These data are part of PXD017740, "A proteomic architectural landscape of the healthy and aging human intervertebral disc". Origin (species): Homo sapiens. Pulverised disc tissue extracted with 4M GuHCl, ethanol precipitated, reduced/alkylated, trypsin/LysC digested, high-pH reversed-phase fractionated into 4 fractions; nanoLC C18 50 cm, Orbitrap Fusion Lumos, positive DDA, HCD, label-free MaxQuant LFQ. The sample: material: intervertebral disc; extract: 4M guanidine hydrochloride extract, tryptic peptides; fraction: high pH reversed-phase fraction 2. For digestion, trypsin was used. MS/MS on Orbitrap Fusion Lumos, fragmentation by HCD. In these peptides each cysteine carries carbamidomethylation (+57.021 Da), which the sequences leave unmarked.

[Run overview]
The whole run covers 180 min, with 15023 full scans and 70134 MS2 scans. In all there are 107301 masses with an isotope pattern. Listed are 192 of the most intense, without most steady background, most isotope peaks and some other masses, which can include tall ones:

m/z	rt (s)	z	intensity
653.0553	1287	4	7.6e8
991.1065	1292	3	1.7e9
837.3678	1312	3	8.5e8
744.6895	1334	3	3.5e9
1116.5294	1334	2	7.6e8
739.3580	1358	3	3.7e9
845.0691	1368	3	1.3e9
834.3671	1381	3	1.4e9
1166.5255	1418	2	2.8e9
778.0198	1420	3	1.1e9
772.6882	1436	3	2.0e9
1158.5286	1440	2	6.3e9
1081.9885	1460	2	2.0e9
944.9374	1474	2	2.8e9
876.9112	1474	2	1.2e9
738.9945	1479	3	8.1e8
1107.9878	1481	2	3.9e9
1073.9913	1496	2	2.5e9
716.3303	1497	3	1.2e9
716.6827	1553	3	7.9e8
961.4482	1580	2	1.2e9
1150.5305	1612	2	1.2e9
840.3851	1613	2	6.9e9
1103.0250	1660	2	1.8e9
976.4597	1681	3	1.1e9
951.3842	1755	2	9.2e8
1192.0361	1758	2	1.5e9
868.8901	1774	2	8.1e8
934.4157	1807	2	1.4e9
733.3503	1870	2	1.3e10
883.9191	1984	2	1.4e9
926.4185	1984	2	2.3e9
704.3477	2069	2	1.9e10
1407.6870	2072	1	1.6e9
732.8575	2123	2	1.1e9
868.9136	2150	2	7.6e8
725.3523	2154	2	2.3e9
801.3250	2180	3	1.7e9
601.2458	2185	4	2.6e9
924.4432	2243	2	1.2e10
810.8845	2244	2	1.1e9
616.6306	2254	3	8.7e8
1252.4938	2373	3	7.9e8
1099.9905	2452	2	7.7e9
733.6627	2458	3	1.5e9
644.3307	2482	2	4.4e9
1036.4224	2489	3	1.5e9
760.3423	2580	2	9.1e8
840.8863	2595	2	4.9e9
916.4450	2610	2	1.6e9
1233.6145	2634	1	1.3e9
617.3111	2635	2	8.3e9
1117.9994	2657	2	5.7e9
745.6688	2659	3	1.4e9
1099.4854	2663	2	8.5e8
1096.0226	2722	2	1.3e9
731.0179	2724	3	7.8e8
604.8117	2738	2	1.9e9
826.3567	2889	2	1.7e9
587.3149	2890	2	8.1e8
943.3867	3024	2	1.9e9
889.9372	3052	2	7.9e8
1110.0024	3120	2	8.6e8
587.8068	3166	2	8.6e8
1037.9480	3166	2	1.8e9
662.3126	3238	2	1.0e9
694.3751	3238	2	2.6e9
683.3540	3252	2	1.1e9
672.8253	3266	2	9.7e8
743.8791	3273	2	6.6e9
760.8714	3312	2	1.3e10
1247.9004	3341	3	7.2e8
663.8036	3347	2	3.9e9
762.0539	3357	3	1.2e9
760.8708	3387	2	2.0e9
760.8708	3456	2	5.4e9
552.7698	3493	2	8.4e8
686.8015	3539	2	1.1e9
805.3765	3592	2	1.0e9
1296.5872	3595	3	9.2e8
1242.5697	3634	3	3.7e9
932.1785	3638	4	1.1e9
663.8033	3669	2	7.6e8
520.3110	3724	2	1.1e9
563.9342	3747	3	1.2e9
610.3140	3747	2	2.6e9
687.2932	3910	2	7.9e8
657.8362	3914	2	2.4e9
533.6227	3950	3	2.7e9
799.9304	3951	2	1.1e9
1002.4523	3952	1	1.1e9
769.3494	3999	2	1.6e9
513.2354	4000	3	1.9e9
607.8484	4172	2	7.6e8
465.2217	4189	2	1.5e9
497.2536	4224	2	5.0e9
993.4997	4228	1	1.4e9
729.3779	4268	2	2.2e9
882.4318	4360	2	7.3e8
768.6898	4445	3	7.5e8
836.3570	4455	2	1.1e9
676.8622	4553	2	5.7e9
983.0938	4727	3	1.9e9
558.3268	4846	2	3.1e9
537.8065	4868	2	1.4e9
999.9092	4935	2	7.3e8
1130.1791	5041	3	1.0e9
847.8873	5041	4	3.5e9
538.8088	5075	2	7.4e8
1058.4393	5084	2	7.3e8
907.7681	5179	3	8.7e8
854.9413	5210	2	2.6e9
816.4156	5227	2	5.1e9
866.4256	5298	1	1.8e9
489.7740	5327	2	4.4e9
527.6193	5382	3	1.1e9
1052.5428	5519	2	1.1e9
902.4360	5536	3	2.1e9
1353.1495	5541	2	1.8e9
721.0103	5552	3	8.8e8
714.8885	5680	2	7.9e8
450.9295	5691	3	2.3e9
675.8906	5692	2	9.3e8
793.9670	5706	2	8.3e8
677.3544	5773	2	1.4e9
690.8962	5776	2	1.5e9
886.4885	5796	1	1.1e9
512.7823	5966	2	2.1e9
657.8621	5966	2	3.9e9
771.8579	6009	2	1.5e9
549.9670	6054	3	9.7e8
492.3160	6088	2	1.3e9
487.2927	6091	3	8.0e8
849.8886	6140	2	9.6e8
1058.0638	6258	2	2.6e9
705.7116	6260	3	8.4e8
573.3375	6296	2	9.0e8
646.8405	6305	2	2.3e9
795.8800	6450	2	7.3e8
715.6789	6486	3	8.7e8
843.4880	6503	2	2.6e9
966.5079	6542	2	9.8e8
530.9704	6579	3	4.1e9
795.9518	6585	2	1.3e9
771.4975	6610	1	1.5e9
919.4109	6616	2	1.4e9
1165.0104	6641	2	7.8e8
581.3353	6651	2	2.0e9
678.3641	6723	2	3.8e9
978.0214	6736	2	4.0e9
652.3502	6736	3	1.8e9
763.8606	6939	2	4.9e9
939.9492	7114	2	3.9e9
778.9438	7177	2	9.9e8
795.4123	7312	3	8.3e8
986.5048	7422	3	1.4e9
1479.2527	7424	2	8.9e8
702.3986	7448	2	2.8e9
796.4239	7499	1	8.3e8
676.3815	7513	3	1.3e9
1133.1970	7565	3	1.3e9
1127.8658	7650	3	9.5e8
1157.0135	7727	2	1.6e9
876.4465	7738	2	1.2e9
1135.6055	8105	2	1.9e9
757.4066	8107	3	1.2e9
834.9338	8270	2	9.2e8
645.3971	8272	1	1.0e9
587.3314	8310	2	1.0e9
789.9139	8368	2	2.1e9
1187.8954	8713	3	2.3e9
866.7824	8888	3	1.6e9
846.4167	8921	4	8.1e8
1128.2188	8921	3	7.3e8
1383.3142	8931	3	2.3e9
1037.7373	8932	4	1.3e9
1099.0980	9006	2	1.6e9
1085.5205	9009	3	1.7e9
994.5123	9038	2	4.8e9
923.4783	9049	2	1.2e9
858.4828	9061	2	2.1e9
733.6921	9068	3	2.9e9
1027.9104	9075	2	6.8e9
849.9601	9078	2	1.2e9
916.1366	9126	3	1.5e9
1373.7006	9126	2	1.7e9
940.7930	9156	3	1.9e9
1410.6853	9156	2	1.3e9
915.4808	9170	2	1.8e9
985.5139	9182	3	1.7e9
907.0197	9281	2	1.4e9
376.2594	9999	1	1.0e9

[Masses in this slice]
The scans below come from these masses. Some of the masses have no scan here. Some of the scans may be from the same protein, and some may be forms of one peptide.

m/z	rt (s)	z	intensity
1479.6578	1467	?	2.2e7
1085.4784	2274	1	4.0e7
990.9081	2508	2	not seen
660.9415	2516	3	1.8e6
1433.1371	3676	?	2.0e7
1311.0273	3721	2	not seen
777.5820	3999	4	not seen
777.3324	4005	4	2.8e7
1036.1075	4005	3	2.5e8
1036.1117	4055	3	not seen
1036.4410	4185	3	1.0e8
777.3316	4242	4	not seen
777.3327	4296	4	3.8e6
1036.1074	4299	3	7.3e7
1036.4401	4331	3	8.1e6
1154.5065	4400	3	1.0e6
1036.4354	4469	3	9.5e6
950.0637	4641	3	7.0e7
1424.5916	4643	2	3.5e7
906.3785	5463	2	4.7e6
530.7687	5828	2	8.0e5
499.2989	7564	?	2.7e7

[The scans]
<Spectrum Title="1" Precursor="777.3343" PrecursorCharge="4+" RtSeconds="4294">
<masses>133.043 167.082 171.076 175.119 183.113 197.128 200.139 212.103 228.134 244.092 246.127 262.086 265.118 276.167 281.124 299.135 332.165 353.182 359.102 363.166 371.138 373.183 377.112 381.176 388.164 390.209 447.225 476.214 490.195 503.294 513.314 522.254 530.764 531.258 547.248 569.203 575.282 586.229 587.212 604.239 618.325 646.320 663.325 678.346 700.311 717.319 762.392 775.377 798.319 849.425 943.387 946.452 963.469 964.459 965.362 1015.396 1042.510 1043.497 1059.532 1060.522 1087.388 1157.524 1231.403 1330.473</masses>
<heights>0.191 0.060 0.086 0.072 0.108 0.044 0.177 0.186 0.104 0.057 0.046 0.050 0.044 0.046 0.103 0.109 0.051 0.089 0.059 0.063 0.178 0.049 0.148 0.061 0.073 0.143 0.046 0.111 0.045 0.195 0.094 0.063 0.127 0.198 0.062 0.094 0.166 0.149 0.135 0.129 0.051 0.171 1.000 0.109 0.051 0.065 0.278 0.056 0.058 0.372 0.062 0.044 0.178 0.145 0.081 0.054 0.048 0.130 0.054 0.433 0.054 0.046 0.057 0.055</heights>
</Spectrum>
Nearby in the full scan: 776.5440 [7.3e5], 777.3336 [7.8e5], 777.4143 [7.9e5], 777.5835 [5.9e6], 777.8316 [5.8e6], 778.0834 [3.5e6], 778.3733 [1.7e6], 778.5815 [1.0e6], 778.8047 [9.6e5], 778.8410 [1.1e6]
Suggested sequence: QVCTDINECETGQHN(+0.98)CVPNSVCINTR, 0.35 / QVCTDIN(+0.98)ECETGQHNCVPNSVCINTR, 0.25 / QVCTDINECETGQHNCVPNSVCINTR via the M+1 peak, 0.20 / QVCTDINECETGQ(+0.98)HNCVPNSVCINTR, 0.15
Fragments explained for the first candidate: 663.325 y5 | 1060.522 y9 | 849.425 y7 | 762.392 y6 | 503.294 y4 | 133.043 imm. C(cam) | 212.103 int(PN) | 371.138 b3-NH3 | 963.469 y8 | 200.139 a2 | 586.229 b5-H2O | 377.112 int(CTD) | 390.209 y3 | 587.212 b5-NH3 | 1043.497 y9-NH3 | 604.239 b5 | 530.764 y9^2+ | 299.135 int(PNS) | 228.134 b2 | 281.124 int(PNS-H2O) | 965.362 b16-H2O^2+ | 388.164 b3 | 175.119 y1 | 717.319 b6 | 522.254 y9-NH3^2+ | 943.387 b8-NH3 | 359.102 int(CTD-H2O) | 244.092 int(NE) | 1015.396 b17-NH3^2+ | 332.165 y5^2+ | 262.086 int(CT) | 373.183 y3-NH3 | 1042.510 y9-H2O | 276.167 y2 | 490.195 int(CTDI) | 197.128 int(VP)

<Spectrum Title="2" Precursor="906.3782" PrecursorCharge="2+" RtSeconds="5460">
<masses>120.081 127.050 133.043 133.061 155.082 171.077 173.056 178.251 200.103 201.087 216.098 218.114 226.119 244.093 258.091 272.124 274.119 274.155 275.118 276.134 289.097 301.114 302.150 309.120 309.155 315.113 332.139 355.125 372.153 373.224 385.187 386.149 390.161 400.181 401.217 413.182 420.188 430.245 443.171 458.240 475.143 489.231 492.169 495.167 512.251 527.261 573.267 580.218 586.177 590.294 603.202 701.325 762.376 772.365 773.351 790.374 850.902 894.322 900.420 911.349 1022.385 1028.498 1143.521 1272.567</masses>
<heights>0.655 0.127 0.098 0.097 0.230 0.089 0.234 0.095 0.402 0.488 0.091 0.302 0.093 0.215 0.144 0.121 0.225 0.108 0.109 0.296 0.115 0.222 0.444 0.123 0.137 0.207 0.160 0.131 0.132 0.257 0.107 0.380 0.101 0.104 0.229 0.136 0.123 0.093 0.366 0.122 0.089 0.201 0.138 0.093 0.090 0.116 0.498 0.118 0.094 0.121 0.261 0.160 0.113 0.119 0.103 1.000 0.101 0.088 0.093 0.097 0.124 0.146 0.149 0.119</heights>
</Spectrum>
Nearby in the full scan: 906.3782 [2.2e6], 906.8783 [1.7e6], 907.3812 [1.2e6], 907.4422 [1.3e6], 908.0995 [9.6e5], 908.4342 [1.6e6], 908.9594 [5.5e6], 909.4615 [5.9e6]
Suggested sequence: GSFQCGPCQPGFVGDQA, 0.90
Peaks accounted for: 790.374 y8 | 120.081 imm. F | 573.267 int(PGFVGD) | 201.087 y2-NH3 | 302.150 int(PGF) | 200.103 y2-H2O | 386.149 int(PCQ) | 443.171 int(QCGP) | 218.114 y2 | 401.217 int(PGFV) | 274.119 b3-H2O | 301.114 int(GDQ) | 315.113 int(CGP) | 489.231 y5 | 372.153 y4-H2O | 127.050 b2-H2O | 1022.385 b9 | 420.188 b4 | 458.240 int(PGFVG) | 272.124 int(VGD) | 772.365 y8-H2O | 580.218 b5 | 400.181 int(VGDQ) | 773.351 y8-NH3 | 390.161 y4 | 133.043 imm. C(cam) | 900.420 y9-H2O | 475.143 int(CGPC) | 894.322 b8

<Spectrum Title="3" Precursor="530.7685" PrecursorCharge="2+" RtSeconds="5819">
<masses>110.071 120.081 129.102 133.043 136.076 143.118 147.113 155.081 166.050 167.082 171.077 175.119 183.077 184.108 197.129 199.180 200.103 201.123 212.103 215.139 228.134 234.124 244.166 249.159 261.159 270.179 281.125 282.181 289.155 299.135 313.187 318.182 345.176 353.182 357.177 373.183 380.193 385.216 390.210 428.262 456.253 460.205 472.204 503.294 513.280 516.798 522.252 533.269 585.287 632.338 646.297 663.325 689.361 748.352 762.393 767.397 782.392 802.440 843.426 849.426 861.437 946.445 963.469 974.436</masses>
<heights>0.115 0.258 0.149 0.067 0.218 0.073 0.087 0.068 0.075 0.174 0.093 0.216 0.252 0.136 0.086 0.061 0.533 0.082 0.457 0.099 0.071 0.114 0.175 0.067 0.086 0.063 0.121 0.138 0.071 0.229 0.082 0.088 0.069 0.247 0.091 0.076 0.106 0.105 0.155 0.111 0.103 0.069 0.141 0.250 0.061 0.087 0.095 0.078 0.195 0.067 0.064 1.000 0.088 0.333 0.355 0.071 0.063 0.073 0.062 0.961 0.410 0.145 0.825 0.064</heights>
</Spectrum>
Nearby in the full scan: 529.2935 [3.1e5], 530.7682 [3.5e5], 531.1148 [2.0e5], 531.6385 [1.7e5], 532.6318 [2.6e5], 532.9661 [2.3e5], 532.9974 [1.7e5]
Suggested sequence: PNSVCINTR, 0.90
Peaks accounted for: 663.325 y5 | 849.426 y7 | 963.469 y8 | 212.103 b2 | 762.393 y6 | 503.294 y4 | 299.135 b3 | 175.119 y1 | 390.210 y3 | 946.445 y8-NH3 | 184.108 a2 | 281.125 b3-H2O | 380.193 b4-H2O | 522.252 p-NH3^2+ | 373.183 y3-NH3 | 228.134 int(IN) | 133.043 imm. C(cam) | 646.297 y5-NH3

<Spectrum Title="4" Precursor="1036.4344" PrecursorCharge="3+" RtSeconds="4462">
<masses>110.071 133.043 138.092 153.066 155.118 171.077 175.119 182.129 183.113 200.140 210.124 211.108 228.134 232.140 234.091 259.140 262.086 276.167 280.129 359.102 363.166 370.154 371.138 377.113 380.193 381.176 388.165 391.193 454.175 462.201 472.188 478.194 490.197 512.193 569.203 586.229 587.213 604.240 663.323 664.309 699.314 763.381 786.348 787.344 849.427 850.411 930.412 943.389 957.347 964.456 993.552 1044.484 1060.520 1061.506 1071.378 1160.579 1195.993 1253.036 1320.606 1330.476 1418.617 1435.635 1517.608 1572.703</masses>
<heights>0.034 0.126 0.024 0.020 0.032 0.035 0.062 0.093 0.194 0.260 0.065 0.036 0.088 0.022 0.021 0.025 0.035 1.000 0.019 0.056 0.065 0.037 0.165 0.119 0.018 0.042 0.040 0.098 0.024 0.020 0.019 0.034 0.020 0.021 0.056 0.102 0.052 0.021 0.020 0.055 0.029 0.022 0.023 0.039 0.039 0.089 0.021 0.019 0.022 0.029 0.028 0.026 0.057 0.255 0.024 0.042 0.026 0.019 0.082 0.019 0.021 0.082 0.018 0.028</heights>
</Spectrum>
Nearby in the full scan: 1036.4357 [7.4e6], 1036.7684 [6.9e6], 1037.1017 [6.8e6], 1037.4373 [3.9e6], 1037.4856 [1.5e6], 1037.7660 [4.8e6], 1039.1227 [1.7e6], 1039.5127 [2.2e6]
Suggested sequence: QVCTDINECETGQHN(+0.98)CVPNSVCIN(+0.98)TR, 0.98
Peaks accounted for: 276.167 y2 | 200.140 a2 | 1061.506 y9 | 371.138 b3-NH3 | 133.043 imm. C(cam) | 377.113 int(CTD) | 586.229 b5-H2O | 391.193 y3 | 850.411 y7 | 228.134 b2 | 1435.635 y12 | 1320.606 y11 | 210.124 b2-H2O | 175.119 y1 | 359.102 int(CTD-H2O) | 664.309 y5 | 587.213 b5-NH3 | 1160.579 y10 | 388.165 b3 | 370.154 b3-H2O | 211.108 b2-NH3 | 262.086 int(CT) | 110.071 imm. H | 964.456 y8 | 699.314 b6-H2O | 1572.703 y13 | 1195.993 y20^2+ | 1044.484 y9-NH3 | 259.140 y2-NH3 | 763.381 y6 | 512.193 int(HN(+0.98)CV) | 604.240 b5 | 1418.617 y12-NH3 | 234.091 int(CT-CO) | 490.197 int(CTDI) | 943.389 b8-NH3 | 472.188 b4-NH3 | 1517.608 b13-H2O

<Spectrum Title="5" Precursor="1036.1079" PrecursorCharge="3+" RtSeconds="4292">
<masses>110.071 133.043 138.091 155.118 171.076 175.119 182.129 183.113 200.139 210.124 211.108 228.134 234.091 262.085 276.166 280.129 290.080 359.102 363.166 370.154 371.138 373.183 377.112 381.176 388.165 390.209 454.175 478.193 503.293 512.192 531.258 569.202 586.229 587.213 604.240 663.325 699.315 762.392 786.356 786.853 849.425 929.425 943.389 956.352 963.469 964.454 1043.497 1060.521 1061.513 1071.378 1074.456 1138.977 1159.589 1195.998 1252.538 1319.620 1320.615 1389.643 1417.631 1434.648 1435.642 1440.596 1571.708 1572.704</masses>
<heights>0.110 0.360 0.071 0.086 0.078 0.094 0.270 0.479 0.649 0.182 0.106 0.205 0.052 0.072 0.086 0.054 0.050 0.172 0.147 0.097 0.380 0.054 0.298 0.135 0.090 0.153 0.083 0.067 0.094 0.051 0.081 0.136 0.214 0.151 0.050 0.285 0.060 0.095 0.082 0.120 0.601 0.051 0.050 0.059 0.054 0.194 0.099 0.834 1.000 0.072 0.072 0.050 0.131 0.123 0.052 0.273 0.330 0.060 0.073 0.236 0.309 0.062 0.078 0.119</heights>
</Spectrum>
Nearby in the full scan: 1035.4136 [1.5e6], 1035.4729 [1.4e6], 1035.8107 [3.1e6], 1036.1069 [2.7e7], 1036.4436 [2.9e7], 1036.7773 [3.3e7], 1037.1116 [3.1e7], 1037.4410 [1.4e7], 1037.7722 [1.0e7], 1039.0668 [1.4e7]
Compared with scan 4, the neutral mass is about 0.98 Da lighter. Shared peaks include that scan's b2, b3, b5, y1 and y2. Shifted by that mass: that scan's y3 to 390.209, y5 to 663.325, y6 to 762.392, y7 to 849.425, y8 to 963.469.
Suggested sequence: QVCTDINECETGQHN(+0.98)CVPNSVCINTR, 0.95
Peaks accounted for: 1060.521 y9 | 200.139 a2 | 849.425 y7 | 371.138 b3-NH3 | 133.043 imm. C(cam) | 1320.615 y11 isotope | 1435.642 y12 isotope | 377.112 int(CTD) | 663.325 y5 | 1319.620 y11 | 1434.648 y12 | 586.229 b5-H2O | 228.134 b2 | 210.124 b2-H2O | 359.102 int(CTD-H2O) | 390.209 y3 | 587.213 b5-NH3 | 1159.589 y10 | 786.853 y13^2+ isotope | 1572.704 y13 isotope | 110.071 imm. H | 211.108 b2-NH3 | 1043.497 y9-NH3 | 370.154 b3-H2O | 762.392 y6 | 175.119 y1 | 503.293 y4 | 388.165 b3 | 276.166 y2 | 786.356 y13^2+ | 1571.708 y13 | 1417.631 y12-NH3 | 262.085 int(CT) | 699.315 b6-H2O | 373.183 y3-NH3 | 963.469 y8 | 234.091 int(CT-CO) | 929.425 y16^2+ | 512.192 int(HN(+0.98)CV) | 943.389 b8-NH3 | 290.080 int(EC) | 604.240 b5

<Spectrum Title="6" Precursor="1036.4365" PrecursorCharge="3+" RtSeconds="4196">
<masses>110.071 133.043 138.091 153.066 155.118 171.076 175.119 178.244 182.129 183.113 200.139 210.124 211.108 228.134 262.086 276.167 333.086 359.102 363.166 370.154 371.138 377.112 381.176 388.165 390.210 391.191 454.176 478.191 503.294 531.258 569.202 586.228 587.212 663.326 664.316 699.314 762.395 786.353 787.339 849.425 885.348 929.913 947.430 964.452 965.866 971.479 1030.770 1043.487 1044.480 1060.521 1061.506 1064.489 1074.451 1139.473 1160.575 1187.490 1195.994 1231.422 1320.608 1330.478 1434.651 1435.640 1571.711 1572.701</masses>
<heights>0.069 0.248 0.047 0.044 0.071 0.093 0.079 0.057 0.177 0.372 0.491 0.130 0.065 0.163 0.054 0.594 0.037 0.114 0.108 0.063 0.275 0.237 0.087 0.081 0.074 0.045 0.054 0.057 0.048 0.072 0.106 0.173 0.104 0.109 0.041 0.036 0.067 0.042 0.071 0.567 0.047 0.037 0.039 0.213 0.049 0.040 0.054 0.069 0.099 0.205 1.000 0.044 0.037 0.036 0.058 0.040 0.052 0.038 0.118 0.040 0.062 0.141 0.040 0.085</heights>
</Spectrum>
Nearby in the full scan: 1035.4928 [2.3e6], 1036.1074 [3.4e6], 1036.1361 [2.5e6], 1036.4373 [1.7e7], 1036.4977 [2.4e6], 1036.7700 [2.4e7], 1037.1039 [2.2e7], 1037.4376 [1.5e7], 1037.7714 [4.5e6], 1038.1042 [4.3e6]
The same precursor as scan 4, but 4 min earlier. A modification may sit on another residue here, which would move the fragments between the two sites. Shared peaks include scan 4's b3, y1, y2, y8, y9, y10, y11 and y20^2+.
Suggested sequence: QVCTDINECETGQ(+0.98)HNCVPN(+0.98)SVCINTR, 0.60 / QVCTDINECETGQHN(+0.98)CVPN(+0.98)SVCINTR, 0.35
The doubt is over which residue is modified.
Fragments explained for the first candidate: 1061.506 y9 | 276.167 y2 | 849.425 y7 | 200.139 a2 | 371.138 b3-NH3 | 133.043 imm. C(cam) | 377.112 int(CTD) | 964.452 y8 | 586.228 b5-H2O | 228.134 b2 | 210.124 b2-H2O | 1320.608 y11 | 359.102 int(CTD-H2O) | 663.326 y5 | 587.212 b5-NH3 | 1044.480 y9-NH3 | 388.165 b3 | 175.119 y1 | 390.210 y3 | 531.258 y9^2+ | 1043.487 y9-H2O | 110.071 imm. H | 762.395 y6 | 211.108 b2-NH3 | 370.154 b3-H2O | 1434.651 y12 | 1160.575 y10 | 262.086 int(CT) | 1030.770 p-NH3^3+ | 1195.994 y20^2+ | 503.294 y4 | 885.348 b15-H2O^2+ | 786.353 y13^2+ | 1187.490 y20-NH3^2+ | 1571.711 y13 | 947.430 y8-NH3 | 929.913 y16^2+ | 1074.451 y18^2+ | 699.314 b6-H2O

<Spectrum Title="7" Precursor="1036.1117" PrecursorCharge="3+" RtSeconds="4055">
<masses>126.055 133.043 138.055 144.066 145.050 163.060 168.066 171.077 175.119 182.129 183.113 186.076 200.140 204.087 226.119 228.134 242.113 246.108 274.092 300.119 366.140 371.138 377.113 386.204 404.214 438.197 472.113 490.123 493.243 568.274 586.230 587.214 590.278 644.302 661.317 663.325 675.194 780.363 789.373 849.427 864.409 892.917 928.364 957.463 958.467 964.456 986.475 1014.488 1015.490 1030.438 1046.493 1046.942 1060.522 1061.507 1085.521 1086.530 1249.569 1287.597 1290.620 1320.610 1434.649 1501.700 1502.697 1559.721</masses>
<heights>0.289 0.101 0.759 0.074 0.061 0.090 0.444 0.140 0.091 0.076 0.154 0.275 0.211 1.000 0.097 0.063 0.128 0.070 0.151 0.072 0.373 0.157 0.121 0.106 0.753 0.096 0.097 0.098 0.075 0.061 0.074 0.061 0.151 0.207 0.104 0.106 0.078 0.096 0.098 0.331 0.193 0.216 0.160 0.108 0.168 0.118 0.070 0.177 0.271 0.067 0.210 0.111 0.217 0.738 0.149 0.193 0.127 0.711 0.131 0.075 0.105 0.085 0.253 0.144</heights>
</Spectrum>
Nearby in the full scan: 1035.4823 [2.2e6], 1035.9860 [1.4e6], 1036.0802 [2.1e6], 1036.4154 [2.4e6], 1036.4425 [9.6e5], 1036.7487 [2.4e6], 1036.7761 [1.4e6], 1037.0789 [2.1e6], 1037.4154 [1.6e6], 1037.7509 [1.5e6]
The same precursor as scan 5, but 4 min earlier. A modification may sit on another residue here, which would move the fragments between the two sites. Recurring here: scan 5's b2, y1, y5, y7 and y12.
Suggested sequence: QVCTDINECETGQHNCVPN(+0.98)SVCINTR, 0.90
Peaks accounted for: 1061.507 y9 | 849.427 y7 | 200.140 a2 | 371.138 b3-NH3 | 964.456 y8 | 663.325 y5 | 1434.649 y12 | 133.043 imm. C(cam) | 175.119 y1 | 1320.610 y11 | 586.230 b5-H2O | 1030.438 p-NH3^3+ | 228.134 b2 | 587.214 b5-NH3

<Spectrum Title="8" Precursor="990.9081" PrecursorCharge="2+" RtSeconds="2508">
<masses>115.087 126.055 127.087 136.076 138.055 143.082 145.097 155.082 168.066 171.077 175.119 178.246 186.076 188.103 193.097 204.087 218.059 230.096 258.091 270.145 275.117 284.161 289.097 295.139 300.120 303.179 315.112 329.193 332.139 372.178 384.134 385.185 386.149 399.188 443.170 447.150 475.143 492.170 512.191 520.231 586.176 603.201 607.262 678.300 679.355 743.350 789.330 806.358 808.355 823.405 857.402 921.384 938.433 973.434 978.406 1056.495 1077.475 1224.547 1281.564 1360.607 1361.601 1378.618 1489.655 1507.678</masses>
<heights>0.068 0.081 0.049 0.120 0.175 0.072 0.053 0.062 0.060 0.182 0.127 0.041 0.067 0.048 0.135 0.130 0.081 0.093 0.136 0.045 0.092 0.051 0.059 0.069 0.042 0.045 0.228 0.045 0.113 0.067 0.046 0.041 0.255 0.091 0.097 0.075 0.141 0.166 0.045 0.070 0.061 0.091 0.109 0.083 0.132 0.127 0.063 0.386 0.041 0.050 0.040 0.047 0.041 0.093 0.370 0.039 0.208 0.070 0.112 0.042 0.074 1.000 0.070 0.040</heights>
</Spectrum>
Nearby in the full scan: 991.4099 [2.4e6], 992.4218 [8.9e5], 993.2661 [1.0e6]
Suggested sequence: CGPCQPGFVGDQASGCQR, 0.99
Peaks accounted for: 1378.618 y13 | 806.358 y7 | 978.406 y9 | 386.149 int(PCQ) | 315.112 b3 | 1077.475 y10 | 475.143 b4 | 258.091 int(PC) | 175.119 y1 | 1281.564 y12 | 607.262 y5 | 443.170 int(GPCQ) | 230.096 int(PC-CO) | 603.201 b5 | 678.300 y6 | 218.059 b2 | 447.150 a4 | 1361.601 y13-NH3 | 520.231 y4 | 1489.655 y14-NH3 | 1224.547 y11 | 789.330 y7-NH3 | 155.082 int(GP) | 586.176 b5-NH3 | 289.097 int(CQ) | 127.087 int(GP-CO) | 921.384 y8 | 303.179 y2 | 1360.607 y13-H2O

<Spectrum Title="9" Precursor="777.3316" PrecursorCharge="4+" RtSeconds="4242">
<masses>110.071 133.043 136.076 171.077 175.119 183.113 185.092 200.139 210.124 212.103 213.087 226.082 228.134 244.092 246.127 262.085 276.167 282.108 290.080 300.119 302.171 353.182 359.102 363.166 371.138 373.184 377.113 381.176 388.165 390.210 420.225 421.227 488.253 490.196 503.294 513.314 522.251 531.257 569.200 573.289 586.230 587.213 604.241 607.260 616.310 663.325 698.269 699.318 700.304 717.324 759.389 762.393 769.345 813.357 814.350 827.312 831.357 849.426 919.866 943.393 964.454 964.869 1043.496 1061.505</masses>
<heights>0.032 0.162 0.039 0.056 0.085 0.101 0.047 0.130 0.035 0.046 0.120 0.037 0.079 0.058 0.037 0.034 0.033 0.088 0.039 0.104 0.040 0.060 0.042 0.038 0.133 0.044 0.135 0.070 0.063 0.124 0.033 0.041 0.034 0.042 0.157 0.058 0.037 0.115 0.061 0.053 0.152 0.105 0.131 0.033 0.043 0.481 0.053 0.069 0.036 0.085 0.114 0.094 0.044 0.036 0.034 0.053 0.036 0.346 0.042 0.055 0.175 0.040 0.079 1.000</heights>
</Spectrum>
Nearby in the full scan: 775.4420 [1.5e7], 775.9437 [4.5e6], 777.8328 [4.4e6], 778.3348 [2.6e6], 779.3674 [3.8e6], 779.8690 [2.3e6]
The same neutral mass as scan 5, at another charge. A modification may sit on another residue here, which would move the fragments between the two sites. The peaks in common include scan 5's b5, y1, y2, y3, y4, y5, y6 and y7.
Suggested sequence: QVCTDINECETGQHNCVPN(+0.98)SVCINTR, 0.99
Peaks accounted for: 1061.505 y9 | 663.325 y5 | 849.426 y7 | 964.454 y8 | 133.043 imm. C(cam) | 503.294 y4 | 586.230 b5-H2O | 377.113 int(CTD) | 371.138 b3-NH3 | 604.241 b5 | 200.139 a2 | 390.210 y3 | 213.087 int(PN(+0.98)) | 531.257 y9^2+ | 587.213 b5-NH3 | 300.119 int(PN(+0.98)S) | 762.393 y6 | 282.108 int(PN(+0.98)S-H2O) | 717.324 b6 | 175.119 y1 | 1043.496 y9-H2O | 228.134 b2 | 699.318 b6-H2O | 388.165 b3 | 244.092 int(NE) | 185.092 int(PN(+0.98)-CO) | 373.184 y3-NH3 | 359.102 int(CTD-H2O) | 490.196 int(CTDI) | 964.869 b16-H2O^2+ | 290.080 int(EC) | 226.082 int(NE-H2O) | 522.251 y9-H2O^2+ | 700.304 b6-NH3 | 813.357 b7-H2O | 210.124 b2-H2O | 262.085 int(CT) | 276.167 y2 | 110.071 imm. H

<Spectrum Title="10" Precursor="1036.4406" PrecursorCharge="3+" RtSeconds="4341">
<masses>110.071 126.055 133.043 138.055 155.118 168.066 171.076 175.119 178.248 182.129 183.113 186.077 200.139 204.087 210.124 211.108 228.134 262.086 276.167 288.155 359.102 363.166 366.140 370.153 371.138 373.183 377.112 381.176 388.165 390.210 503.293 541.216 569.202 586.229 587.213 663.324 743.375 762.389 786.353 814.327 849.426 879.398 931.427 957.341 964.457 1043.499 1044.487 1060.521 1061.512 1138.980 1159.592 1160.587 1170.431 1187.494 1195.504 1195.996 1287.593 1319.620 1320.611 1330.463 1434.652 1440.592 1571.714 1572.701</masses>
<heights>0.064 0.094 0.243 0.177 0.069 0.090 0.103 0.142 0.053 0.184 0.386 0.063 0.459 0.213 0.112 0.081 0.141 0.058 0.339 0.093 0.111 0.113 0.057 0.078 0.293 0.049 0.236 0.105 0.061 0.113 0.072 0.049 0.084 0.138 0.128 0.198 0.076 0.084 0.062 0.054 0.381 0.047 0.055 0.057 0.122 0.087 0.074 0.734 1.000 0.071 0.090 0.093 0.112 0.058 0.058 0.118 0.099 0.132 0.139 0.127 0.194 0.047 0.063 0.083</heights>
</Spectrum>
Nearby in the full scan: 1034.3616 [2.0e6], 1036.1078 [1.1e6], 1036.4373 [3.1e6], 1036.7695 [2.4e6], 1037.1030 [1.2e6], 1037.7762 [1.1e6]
Suggested sequence: QVCTDINECETGQHNCVPN(+0.98)SVCINTR via the M+1 peak, 0.65 / QVCTDINECETGQ(+0.98)HNCVPN(+0.98)SVCINTR, 0.20 / other, 0.15
Either deamidation, or the instrument picked a heavier isotope.
Fragments explained for the first candidate: 1061.512 y9 | 200.139 a2 | 849.426 y7 | 276.167 y2 | 371.138 b3-NH3 | 133.043 imm. C(cam) | 377.112 int(CTD) | 663.324 y5 | 1434.652 y12 | 175.119 y1 | 228.134 b2 | 1320.611 y11 | 586.229 b5-H2O | 587.213 b5-NH3 | 964.457 y8 | 1195.996 y20^2+ isotope | 390.210 y3 | 210.124 b2-H2O | 359.102 int(CTD-H2O) | 1160.587 y10 | 1043.499 y9-H2O | 762.389 y6 | 211.108 b2-NH3 | 370.153 b3-H2O | 1044.487 y9-NH3 | 503.293 y4 | 110.071 imm. H | 1571.714 y13 | 786.353 y13^2+ | 388.165 b3 | 262.086 int(CT) | 1195.504 y20^2+ | 814.327 b7-NH3 | 373.183 y3-NH3

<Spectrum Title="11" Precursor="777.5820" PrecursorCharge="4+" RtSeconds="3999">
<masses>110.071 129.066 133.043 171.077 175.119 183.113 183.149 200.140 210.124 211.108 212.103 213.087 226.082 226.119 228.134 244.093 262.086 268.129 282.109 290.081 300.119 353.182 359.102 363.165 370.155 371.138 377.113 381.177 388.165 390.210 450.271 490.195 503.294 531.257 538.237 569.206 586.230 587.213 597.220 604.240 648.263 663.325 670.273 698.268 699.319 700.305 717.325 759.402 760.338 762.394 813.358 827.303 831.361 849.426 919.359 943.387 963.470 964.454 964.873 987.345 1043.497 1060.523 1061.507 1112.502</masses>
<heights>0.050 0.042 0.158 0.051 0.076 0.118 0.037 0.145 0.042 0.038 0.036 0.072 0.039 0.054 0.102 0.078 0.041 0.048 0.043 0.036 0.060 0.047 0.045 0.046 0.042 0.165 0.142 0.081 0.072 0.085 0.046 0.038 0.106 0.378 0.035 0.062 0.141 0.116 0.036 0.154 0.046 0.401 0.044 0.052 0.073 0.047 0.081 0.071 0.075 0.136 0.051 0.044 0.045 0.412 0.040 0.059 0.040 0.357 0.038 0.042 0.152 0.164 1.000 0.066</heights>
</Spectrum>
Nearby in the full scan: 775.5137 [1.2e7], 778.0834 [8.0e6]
Suggested sequence: QVCTDINECETGQHNCVPN(+0.98)SVCINTR via the M+1 peak, 0.90
Peaks accounted for: 1061.507 y9 | 849.426 y7 | 663.325 y5 | 531.257 y9^2+ | 964.454 y8 | 371.138 b3-NH3 | 133.043 imm. C(cam) | 604.240 b5 | 1043.497 y9-H2O | 200.140 a2 | 377.113 int(CTD) | 586.230 b5-H2O | 762.394 y6 | 587.213 b5-NH3 | 503.294 y4 | 228.134 b2 | 390.210 y3 | 717.325 b6 | 244.093 int(NE) | 175.119 y1 | 699.319 b6-H2O | 388.165 b3 | 213.087 int(PN(+0.98)) | 300.119 int(PN(+0.98)S) | 943.387 b8-NH3 | 813.358 b7-H2O | 110.071 imm. H | 831.361 b7 | 359.102 int(CTD-H2O) | 282.109 int(PN(+0.98)S-H2O) | 370.155 b3-H2O | 210.124 b2-H2O | 262.086 int(CT) | 226.082 int(NE-H2O) | 490.195 int(CTDI) | 964.873 b16-H2O^2+ | 211.108 b2-NH3 | 290.081 int(EC)

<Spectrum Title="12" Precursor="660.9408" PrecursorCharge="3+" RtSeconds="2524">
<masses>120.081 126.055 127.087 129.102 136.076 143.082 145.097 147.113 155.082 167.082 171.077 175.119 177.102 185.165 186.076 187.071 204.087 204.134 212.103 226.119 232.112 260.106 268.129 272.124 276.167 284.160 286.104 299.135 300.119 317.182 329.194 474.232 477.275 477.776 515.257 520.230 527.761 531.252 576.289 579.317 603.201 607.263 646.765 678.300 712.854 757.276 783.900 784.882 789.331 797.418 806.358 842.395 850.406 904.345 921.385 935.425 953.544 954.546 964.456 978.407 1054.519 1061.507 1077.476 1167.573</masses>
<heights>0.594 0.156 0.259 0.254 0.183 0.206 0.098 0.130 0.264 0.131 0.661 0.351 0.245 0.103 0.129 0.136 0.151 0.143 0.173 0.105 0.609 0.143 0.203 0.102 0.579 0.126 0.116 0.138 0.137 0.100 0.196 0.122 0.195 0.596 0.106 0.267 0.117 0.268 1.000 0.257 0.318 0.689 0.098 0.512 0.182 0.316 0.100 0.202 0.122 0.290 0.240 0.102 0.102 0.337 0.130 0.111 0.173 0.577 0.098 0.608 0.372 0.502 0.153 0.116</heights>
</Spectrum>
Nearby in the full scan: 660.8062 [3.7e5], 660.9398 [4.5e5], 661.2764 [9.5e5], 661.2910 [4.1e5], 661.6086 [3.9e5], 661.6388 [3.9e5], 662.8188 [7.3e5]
Same neutral mass as scan 8, at another charge and at about the same time. Recurring here: that scan's y1, y4, y5, y6, y7, y8, y9 and y10.
Suggested sequence: CGPCQPGFVGDQASGCQR, 0.99
Peaks accounted for: 607.263 y5 | 978.407 y9 | 120.081 imm. F | 678.300 y6 | 175.119 y1 | 904.345 b8 | 603.201 b5 | 757.276 b7 | 520.230 y4 | 806.358 y7 | 1077.476 y10 | 921.385 y8 | 789.331 y7-NH3 | 272.124 int(VGD)

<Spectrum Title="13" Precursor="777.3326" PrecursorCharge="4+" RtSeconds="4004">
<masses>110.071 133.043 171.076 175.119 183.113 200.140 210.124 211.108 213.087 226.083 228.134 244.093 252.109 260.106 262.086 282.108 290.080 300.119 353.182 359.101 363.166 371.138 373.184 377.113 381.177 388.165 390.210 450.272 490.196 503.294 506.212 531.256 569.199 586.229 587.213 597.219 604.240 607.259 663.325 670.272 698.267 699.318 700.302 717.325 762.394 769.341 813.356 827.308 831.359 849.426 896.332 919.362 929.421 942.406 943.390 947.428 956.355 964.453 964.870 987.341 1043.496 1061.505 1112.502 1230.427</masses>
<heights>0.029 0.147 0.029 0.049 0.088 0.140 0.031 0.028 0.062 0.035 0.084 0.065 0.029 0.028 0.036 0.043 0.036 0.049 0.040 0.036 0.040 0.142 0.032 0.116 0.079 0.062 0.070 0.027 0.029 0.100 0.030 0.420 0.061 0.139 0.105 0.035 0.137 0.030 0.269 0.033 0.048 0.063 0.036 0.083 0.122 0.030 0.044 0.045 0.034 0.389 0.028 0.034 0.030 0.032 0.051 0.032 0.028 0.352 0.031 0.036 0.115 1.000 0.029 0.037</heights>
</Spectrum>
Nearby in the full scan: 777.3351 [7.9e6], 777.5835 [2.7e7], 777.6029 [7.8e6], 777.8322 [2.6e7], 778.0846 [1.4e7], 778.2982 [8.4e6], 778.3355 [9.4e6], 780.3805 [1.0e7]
Same neutral mass as scan 5, at another charge, but 5 min earlier. A modification may sit on another residue here, which would move the fragments between the two sites. Recurring here: that scan's b5, y1, y3, y4, y5, y6, y7 and y16^2+.
Suggested sequence: QVCTDINECETGQHNCVPN(+0.98)SVCINTR, 0.99
Peaks accounted for: 1061.505 y9 | 531.256 y9^2+ | 849.426 y7 | 964.453 y8 | 663.325 y5 | 133.043 imm. C(cam) | 371.138 b3-NH3 | 200.140 a2 | 586.229 b5-H2O | 604.240 b5 | 762.394 y6 | 377.113 int(CTD) | 1043.496 y9-H2O | 587.213 b5-NH3 | 503.294 y4 | 228.134 b2 | 717.325 b6 | 390.210 y3 | 244.093 int(NE) | 699.318 b6-H2O | 213.087 int(PN(+0.98)) | 388.165 b3 | 943.390 b8-NH3 | 300.119 int(PN(+0.98)S) | 175.119 y1 | 813.356 b7-H2O | 282.108 int(PN(+0.98)S-H2O) | 359.101 int(CTD-H2O) | 262.086 int(CT) | 700.302 b6-NH3 | 290.080 int(EC) | 226.083 int(NE-H2O) | 373.184 y3-NH3 | 947.428 y8-NH3 | 942.406 b8-H2O | 964.870 b16-H2O^2+ | 210.124 b2-H2O | 929.421 y16^2+ | 252.109 int(HN) | 490.196 int(CTDI) | 110.071 imm. H | 260.106 int(VC) | 211.108 b2-NH3

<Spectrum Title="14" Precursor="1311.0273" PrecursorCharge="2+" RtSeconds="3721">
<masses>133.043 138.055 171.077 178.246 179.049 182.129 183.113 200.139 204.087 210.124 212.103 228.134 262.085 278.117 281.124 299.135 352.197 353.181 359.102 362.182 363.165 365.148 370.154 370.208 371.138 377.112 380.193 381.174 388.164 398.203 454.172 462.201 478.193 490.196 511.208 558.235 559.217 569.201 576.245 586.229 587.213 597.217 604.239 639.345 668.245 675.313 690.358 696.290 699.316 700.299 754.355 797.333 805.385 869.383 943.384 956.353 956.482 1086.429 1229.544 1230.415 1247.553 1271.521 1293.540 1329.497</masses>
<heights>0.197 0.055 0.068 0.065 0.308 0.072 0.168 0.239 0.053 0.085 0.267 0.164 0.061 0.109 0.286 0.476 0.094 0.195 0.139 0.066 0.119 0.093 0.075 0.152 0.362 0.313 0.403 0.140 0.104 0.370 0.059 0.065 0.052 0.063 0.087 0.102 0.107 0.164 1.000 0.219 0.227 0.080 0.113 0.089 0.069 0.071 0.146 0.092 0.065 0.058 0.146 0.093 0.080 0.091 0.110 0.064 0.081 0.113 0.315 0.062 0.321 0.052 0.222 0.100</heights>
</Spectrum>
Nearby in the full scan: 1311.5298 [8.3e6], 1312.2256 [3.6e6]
Compared with scan 9, this peptide measures about 485.26 Da lighter. Shared peaks include scan 9's b2, b3 and b5. Moved by the same mass: that scan's y9 to 576.245 (y5 here).
Suggested sequence: QVCTDINECETGQHNCVPNSVC, 0.90
Peaks accounted for: 576.245 y5 | 299.135 int(PNS) | 398.203 int(VPNS) | 371.138 b3-NH3 | 377.112 int(CTD) | 179.049 y1 | 281.124 int(PNS-H2O) | 200.139 a2 | 587.213 b5-NH3 | 586.229 b5-H2O | 133.043 imm. C(cam) | 228.134 b2 | 359.102 int(CTD-H2O) | 604.239 b5 | 943.384 b8-NH3 | 278.117 y2 | 559.217 y5-NH3 | 388.164 b3 | 558.235 y5-H2O | 365.148 y3 | 511.208 int(HNCV) | 210.124 b2-H2O | 370.154 b3-H2O | 675.313 y6 | 699.316 b6-H2O | 490.196 int(CTDI) | 700.299 b6-NH3 | 1271.521 y11

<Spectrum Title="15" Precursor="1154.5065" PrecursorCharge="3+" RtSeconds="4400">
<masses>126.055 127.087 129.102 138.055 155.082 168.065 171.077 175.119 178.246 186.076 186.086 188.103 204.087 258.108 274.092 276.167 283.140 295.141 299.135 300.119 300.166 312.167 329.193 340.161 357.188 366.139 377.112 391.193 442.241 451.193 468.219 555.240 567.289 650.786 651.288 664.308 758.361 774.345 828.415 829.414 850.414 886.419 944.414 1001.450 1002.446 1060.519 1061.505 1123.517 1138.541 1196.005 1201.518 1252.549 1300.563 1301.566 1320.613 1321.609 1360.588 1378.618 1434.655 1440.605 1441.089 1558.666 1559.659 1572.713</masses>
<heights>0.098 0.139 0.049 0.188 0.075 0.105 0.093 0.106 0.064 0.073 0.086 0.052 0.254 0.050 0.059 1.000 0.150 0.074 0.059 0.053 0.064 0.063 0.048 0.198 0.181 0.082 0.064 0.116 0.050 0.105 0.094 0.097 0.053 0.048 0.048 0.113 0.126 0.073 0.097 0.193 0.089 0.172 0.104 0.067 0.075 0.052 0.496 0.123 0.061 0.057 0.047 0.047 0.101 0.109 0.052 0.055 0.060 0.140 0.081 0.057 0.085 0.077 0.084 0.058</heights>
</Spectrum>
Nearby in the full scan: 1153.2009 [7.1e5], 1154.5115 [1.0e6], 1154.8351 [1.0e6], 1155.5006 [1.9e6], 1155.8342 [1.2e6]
Suggested sequence: ANK(+43.01)QVCTDINECETGQHNCVPNSVCINTR, 0.20 / (+43.01)-ANKQVCTDINECETGQHNCVPNSVCINTR, 0.15 / other, 0.65
The doubt is over which residue is modified.
Fragments explained for the first candidate: 276.167 y2 | 340.161 b3-NH3 | 357.188 b3 | 175.119 y1 | 468.219 b4-NH3 | 186.086 b2 | 377.112 int(CTD) | 299.135 int(PNS) | 567.289 b5-NH3 | 1060.519 y9 | 329.193 a3

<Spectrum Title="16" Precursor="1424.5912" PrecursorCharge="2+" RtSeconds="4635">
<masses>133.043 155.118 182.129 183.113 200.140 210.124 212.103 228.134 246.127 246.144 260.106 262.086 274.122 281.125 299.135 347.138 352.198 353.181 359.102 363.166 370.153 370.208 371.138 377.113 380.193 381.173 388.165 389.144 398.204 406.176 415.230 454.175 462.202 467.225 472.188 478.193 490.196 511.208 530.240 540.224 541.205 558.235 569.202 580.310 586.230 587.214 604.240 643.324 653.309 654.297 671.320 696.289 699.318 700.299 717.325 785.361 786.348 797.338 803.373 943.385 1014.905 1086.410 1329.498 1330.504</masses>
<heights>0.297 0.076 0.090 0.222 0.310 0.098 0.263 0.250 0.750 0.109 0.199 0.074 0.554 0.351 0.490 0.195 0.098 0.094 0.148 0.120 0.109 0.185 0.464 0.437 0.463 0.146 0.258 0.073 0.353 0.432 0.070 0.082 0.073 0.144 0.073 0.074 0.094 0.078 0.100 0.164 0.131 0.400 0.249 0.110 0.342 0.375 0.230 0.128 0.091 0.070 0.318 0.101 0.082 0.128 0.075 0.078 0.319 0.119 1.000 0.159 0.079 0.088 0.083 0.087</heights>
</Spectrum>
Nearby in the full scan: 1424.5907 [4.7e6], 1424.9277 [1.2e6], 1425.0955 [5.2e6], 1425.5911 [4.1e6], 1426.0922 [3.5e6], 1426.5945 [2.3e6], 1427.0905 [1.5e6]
Compared with scan 14, this peptide measures about 227.13 Da heavier. Recurring here: scan 14's b2, b3 and b5. Moved by the same mass: scan 14's y1 to 406.176 (y3 here), y5 to 803.373 (y7 here).
Suggested sequence: QVCTDINECETGQHNCVPNSVCIN, 0.90
Peaks accounted for: 803.373 y7 | 299.135 int(PNS) | 371.138 b3-NH3 | 377.113 int(CTD) | 406.176 y3 | 558.235 int(PNSVC) | 587.214 b5-NH3 | 398.204 int(VPNS) | 281.125 int(PNS-H2O) | 586.230 b5-H2O | 786.348 y7-NH3 | 671.320 int(PNSVCI) | 200.140 a2 | 133.043 imm. C(cam) | 388.165 b3 | 228.134 b2 | 604.240 b5 | 347.138 int(SVC) | 943.385 b8-NH3 | 359.102 int(CTD-H2O) | 700.299 b6-NH3 | 370.153 b3-H2O | 246.144 y2 | 210.124 b2-H2O | 490.196 int(CTDI) | 699.318 b6-H2O | 1014.905 b17-NH3^2+ | 511.208 int(HNCV) | 785.361 y7-H2O | 717.325 b6 | 472.188 b4-NH3

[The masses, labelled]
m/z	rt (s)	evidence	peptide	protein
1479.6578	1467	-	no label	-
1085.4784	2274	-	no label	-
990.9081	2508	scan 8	CGPCQPGFVGDQASGCQR	COMP
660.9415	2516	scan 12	CGPCQPGFVGDQASGCQR	COMP
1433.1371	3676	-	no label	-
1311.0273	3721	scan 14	QVCTDINECETGQHNCVPNSVC	COMP
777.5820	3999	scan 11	QVCTDINECETGQHNCVPN(+0.98)SVCINTR via the M+1 peak	COMP
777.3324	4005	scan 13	QVCTDINECETGQHNCVPN(+0.98)SVCINTR	COMP
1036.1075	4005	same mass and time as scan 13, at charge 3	QVCTDINECETGQHNCVPN(+0.98)SVCINTR	COMP
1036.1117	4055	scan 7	QVCTDINECETGQHNCVPN(+0.98)SVCINTR	COMP
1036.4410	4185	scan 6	QVCTDINECETGQ(+0.98)HNCVPN(+0.98)SVCINTR (site uncertain)	COMP
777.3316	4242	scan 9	QVCTDINECETGQHNCVPN(+0.98)SVCINTR	COMP
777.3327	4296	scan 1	QVCTDINECETGQHN(+0.98)CVPNSVCINTR (modification uncertain)	COMP
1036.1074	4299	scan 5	QVCTDINECETGQHN(+0.98)CVPNSVCINTR	COMP
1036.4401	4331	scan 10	QVCTDINECETGQHNCVPN(+0.98)SVCINTR via the M+1 peak (uncertain)	COMP
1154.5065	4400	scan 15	ANK(+43.01)QVCTDINECETGQHNCVPNSVCINTR (only a guess)	COMP, if the peptide is right
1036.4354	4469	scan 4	QVCTDINECETGQHN(+0.98)CVPNSVCIN(+0.98)TR	COMP
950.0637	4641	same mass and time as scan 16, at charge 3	QVCTDINECETGQHNCVPNSVCIN	COMP
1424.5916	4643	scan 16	QVCTDINECETGQHNCVPNSVCIN	COMP
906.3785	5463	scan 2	GSFQCGPCQPGFVGDQA	COMP
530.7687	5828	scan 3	PNSVCINTR	COMP
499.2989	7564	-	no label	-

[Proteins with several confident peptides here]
- Scans 1, 2, 3, 4, 5, 6, 7, 8, 9, 10, 11, 12, 13, 14 and 16: 6 peptides of Cartilage oligomeric matrix protein (COMP, P49747). These scans cover residues 176-223 of its 757 residues. Scan 15 may belong here too.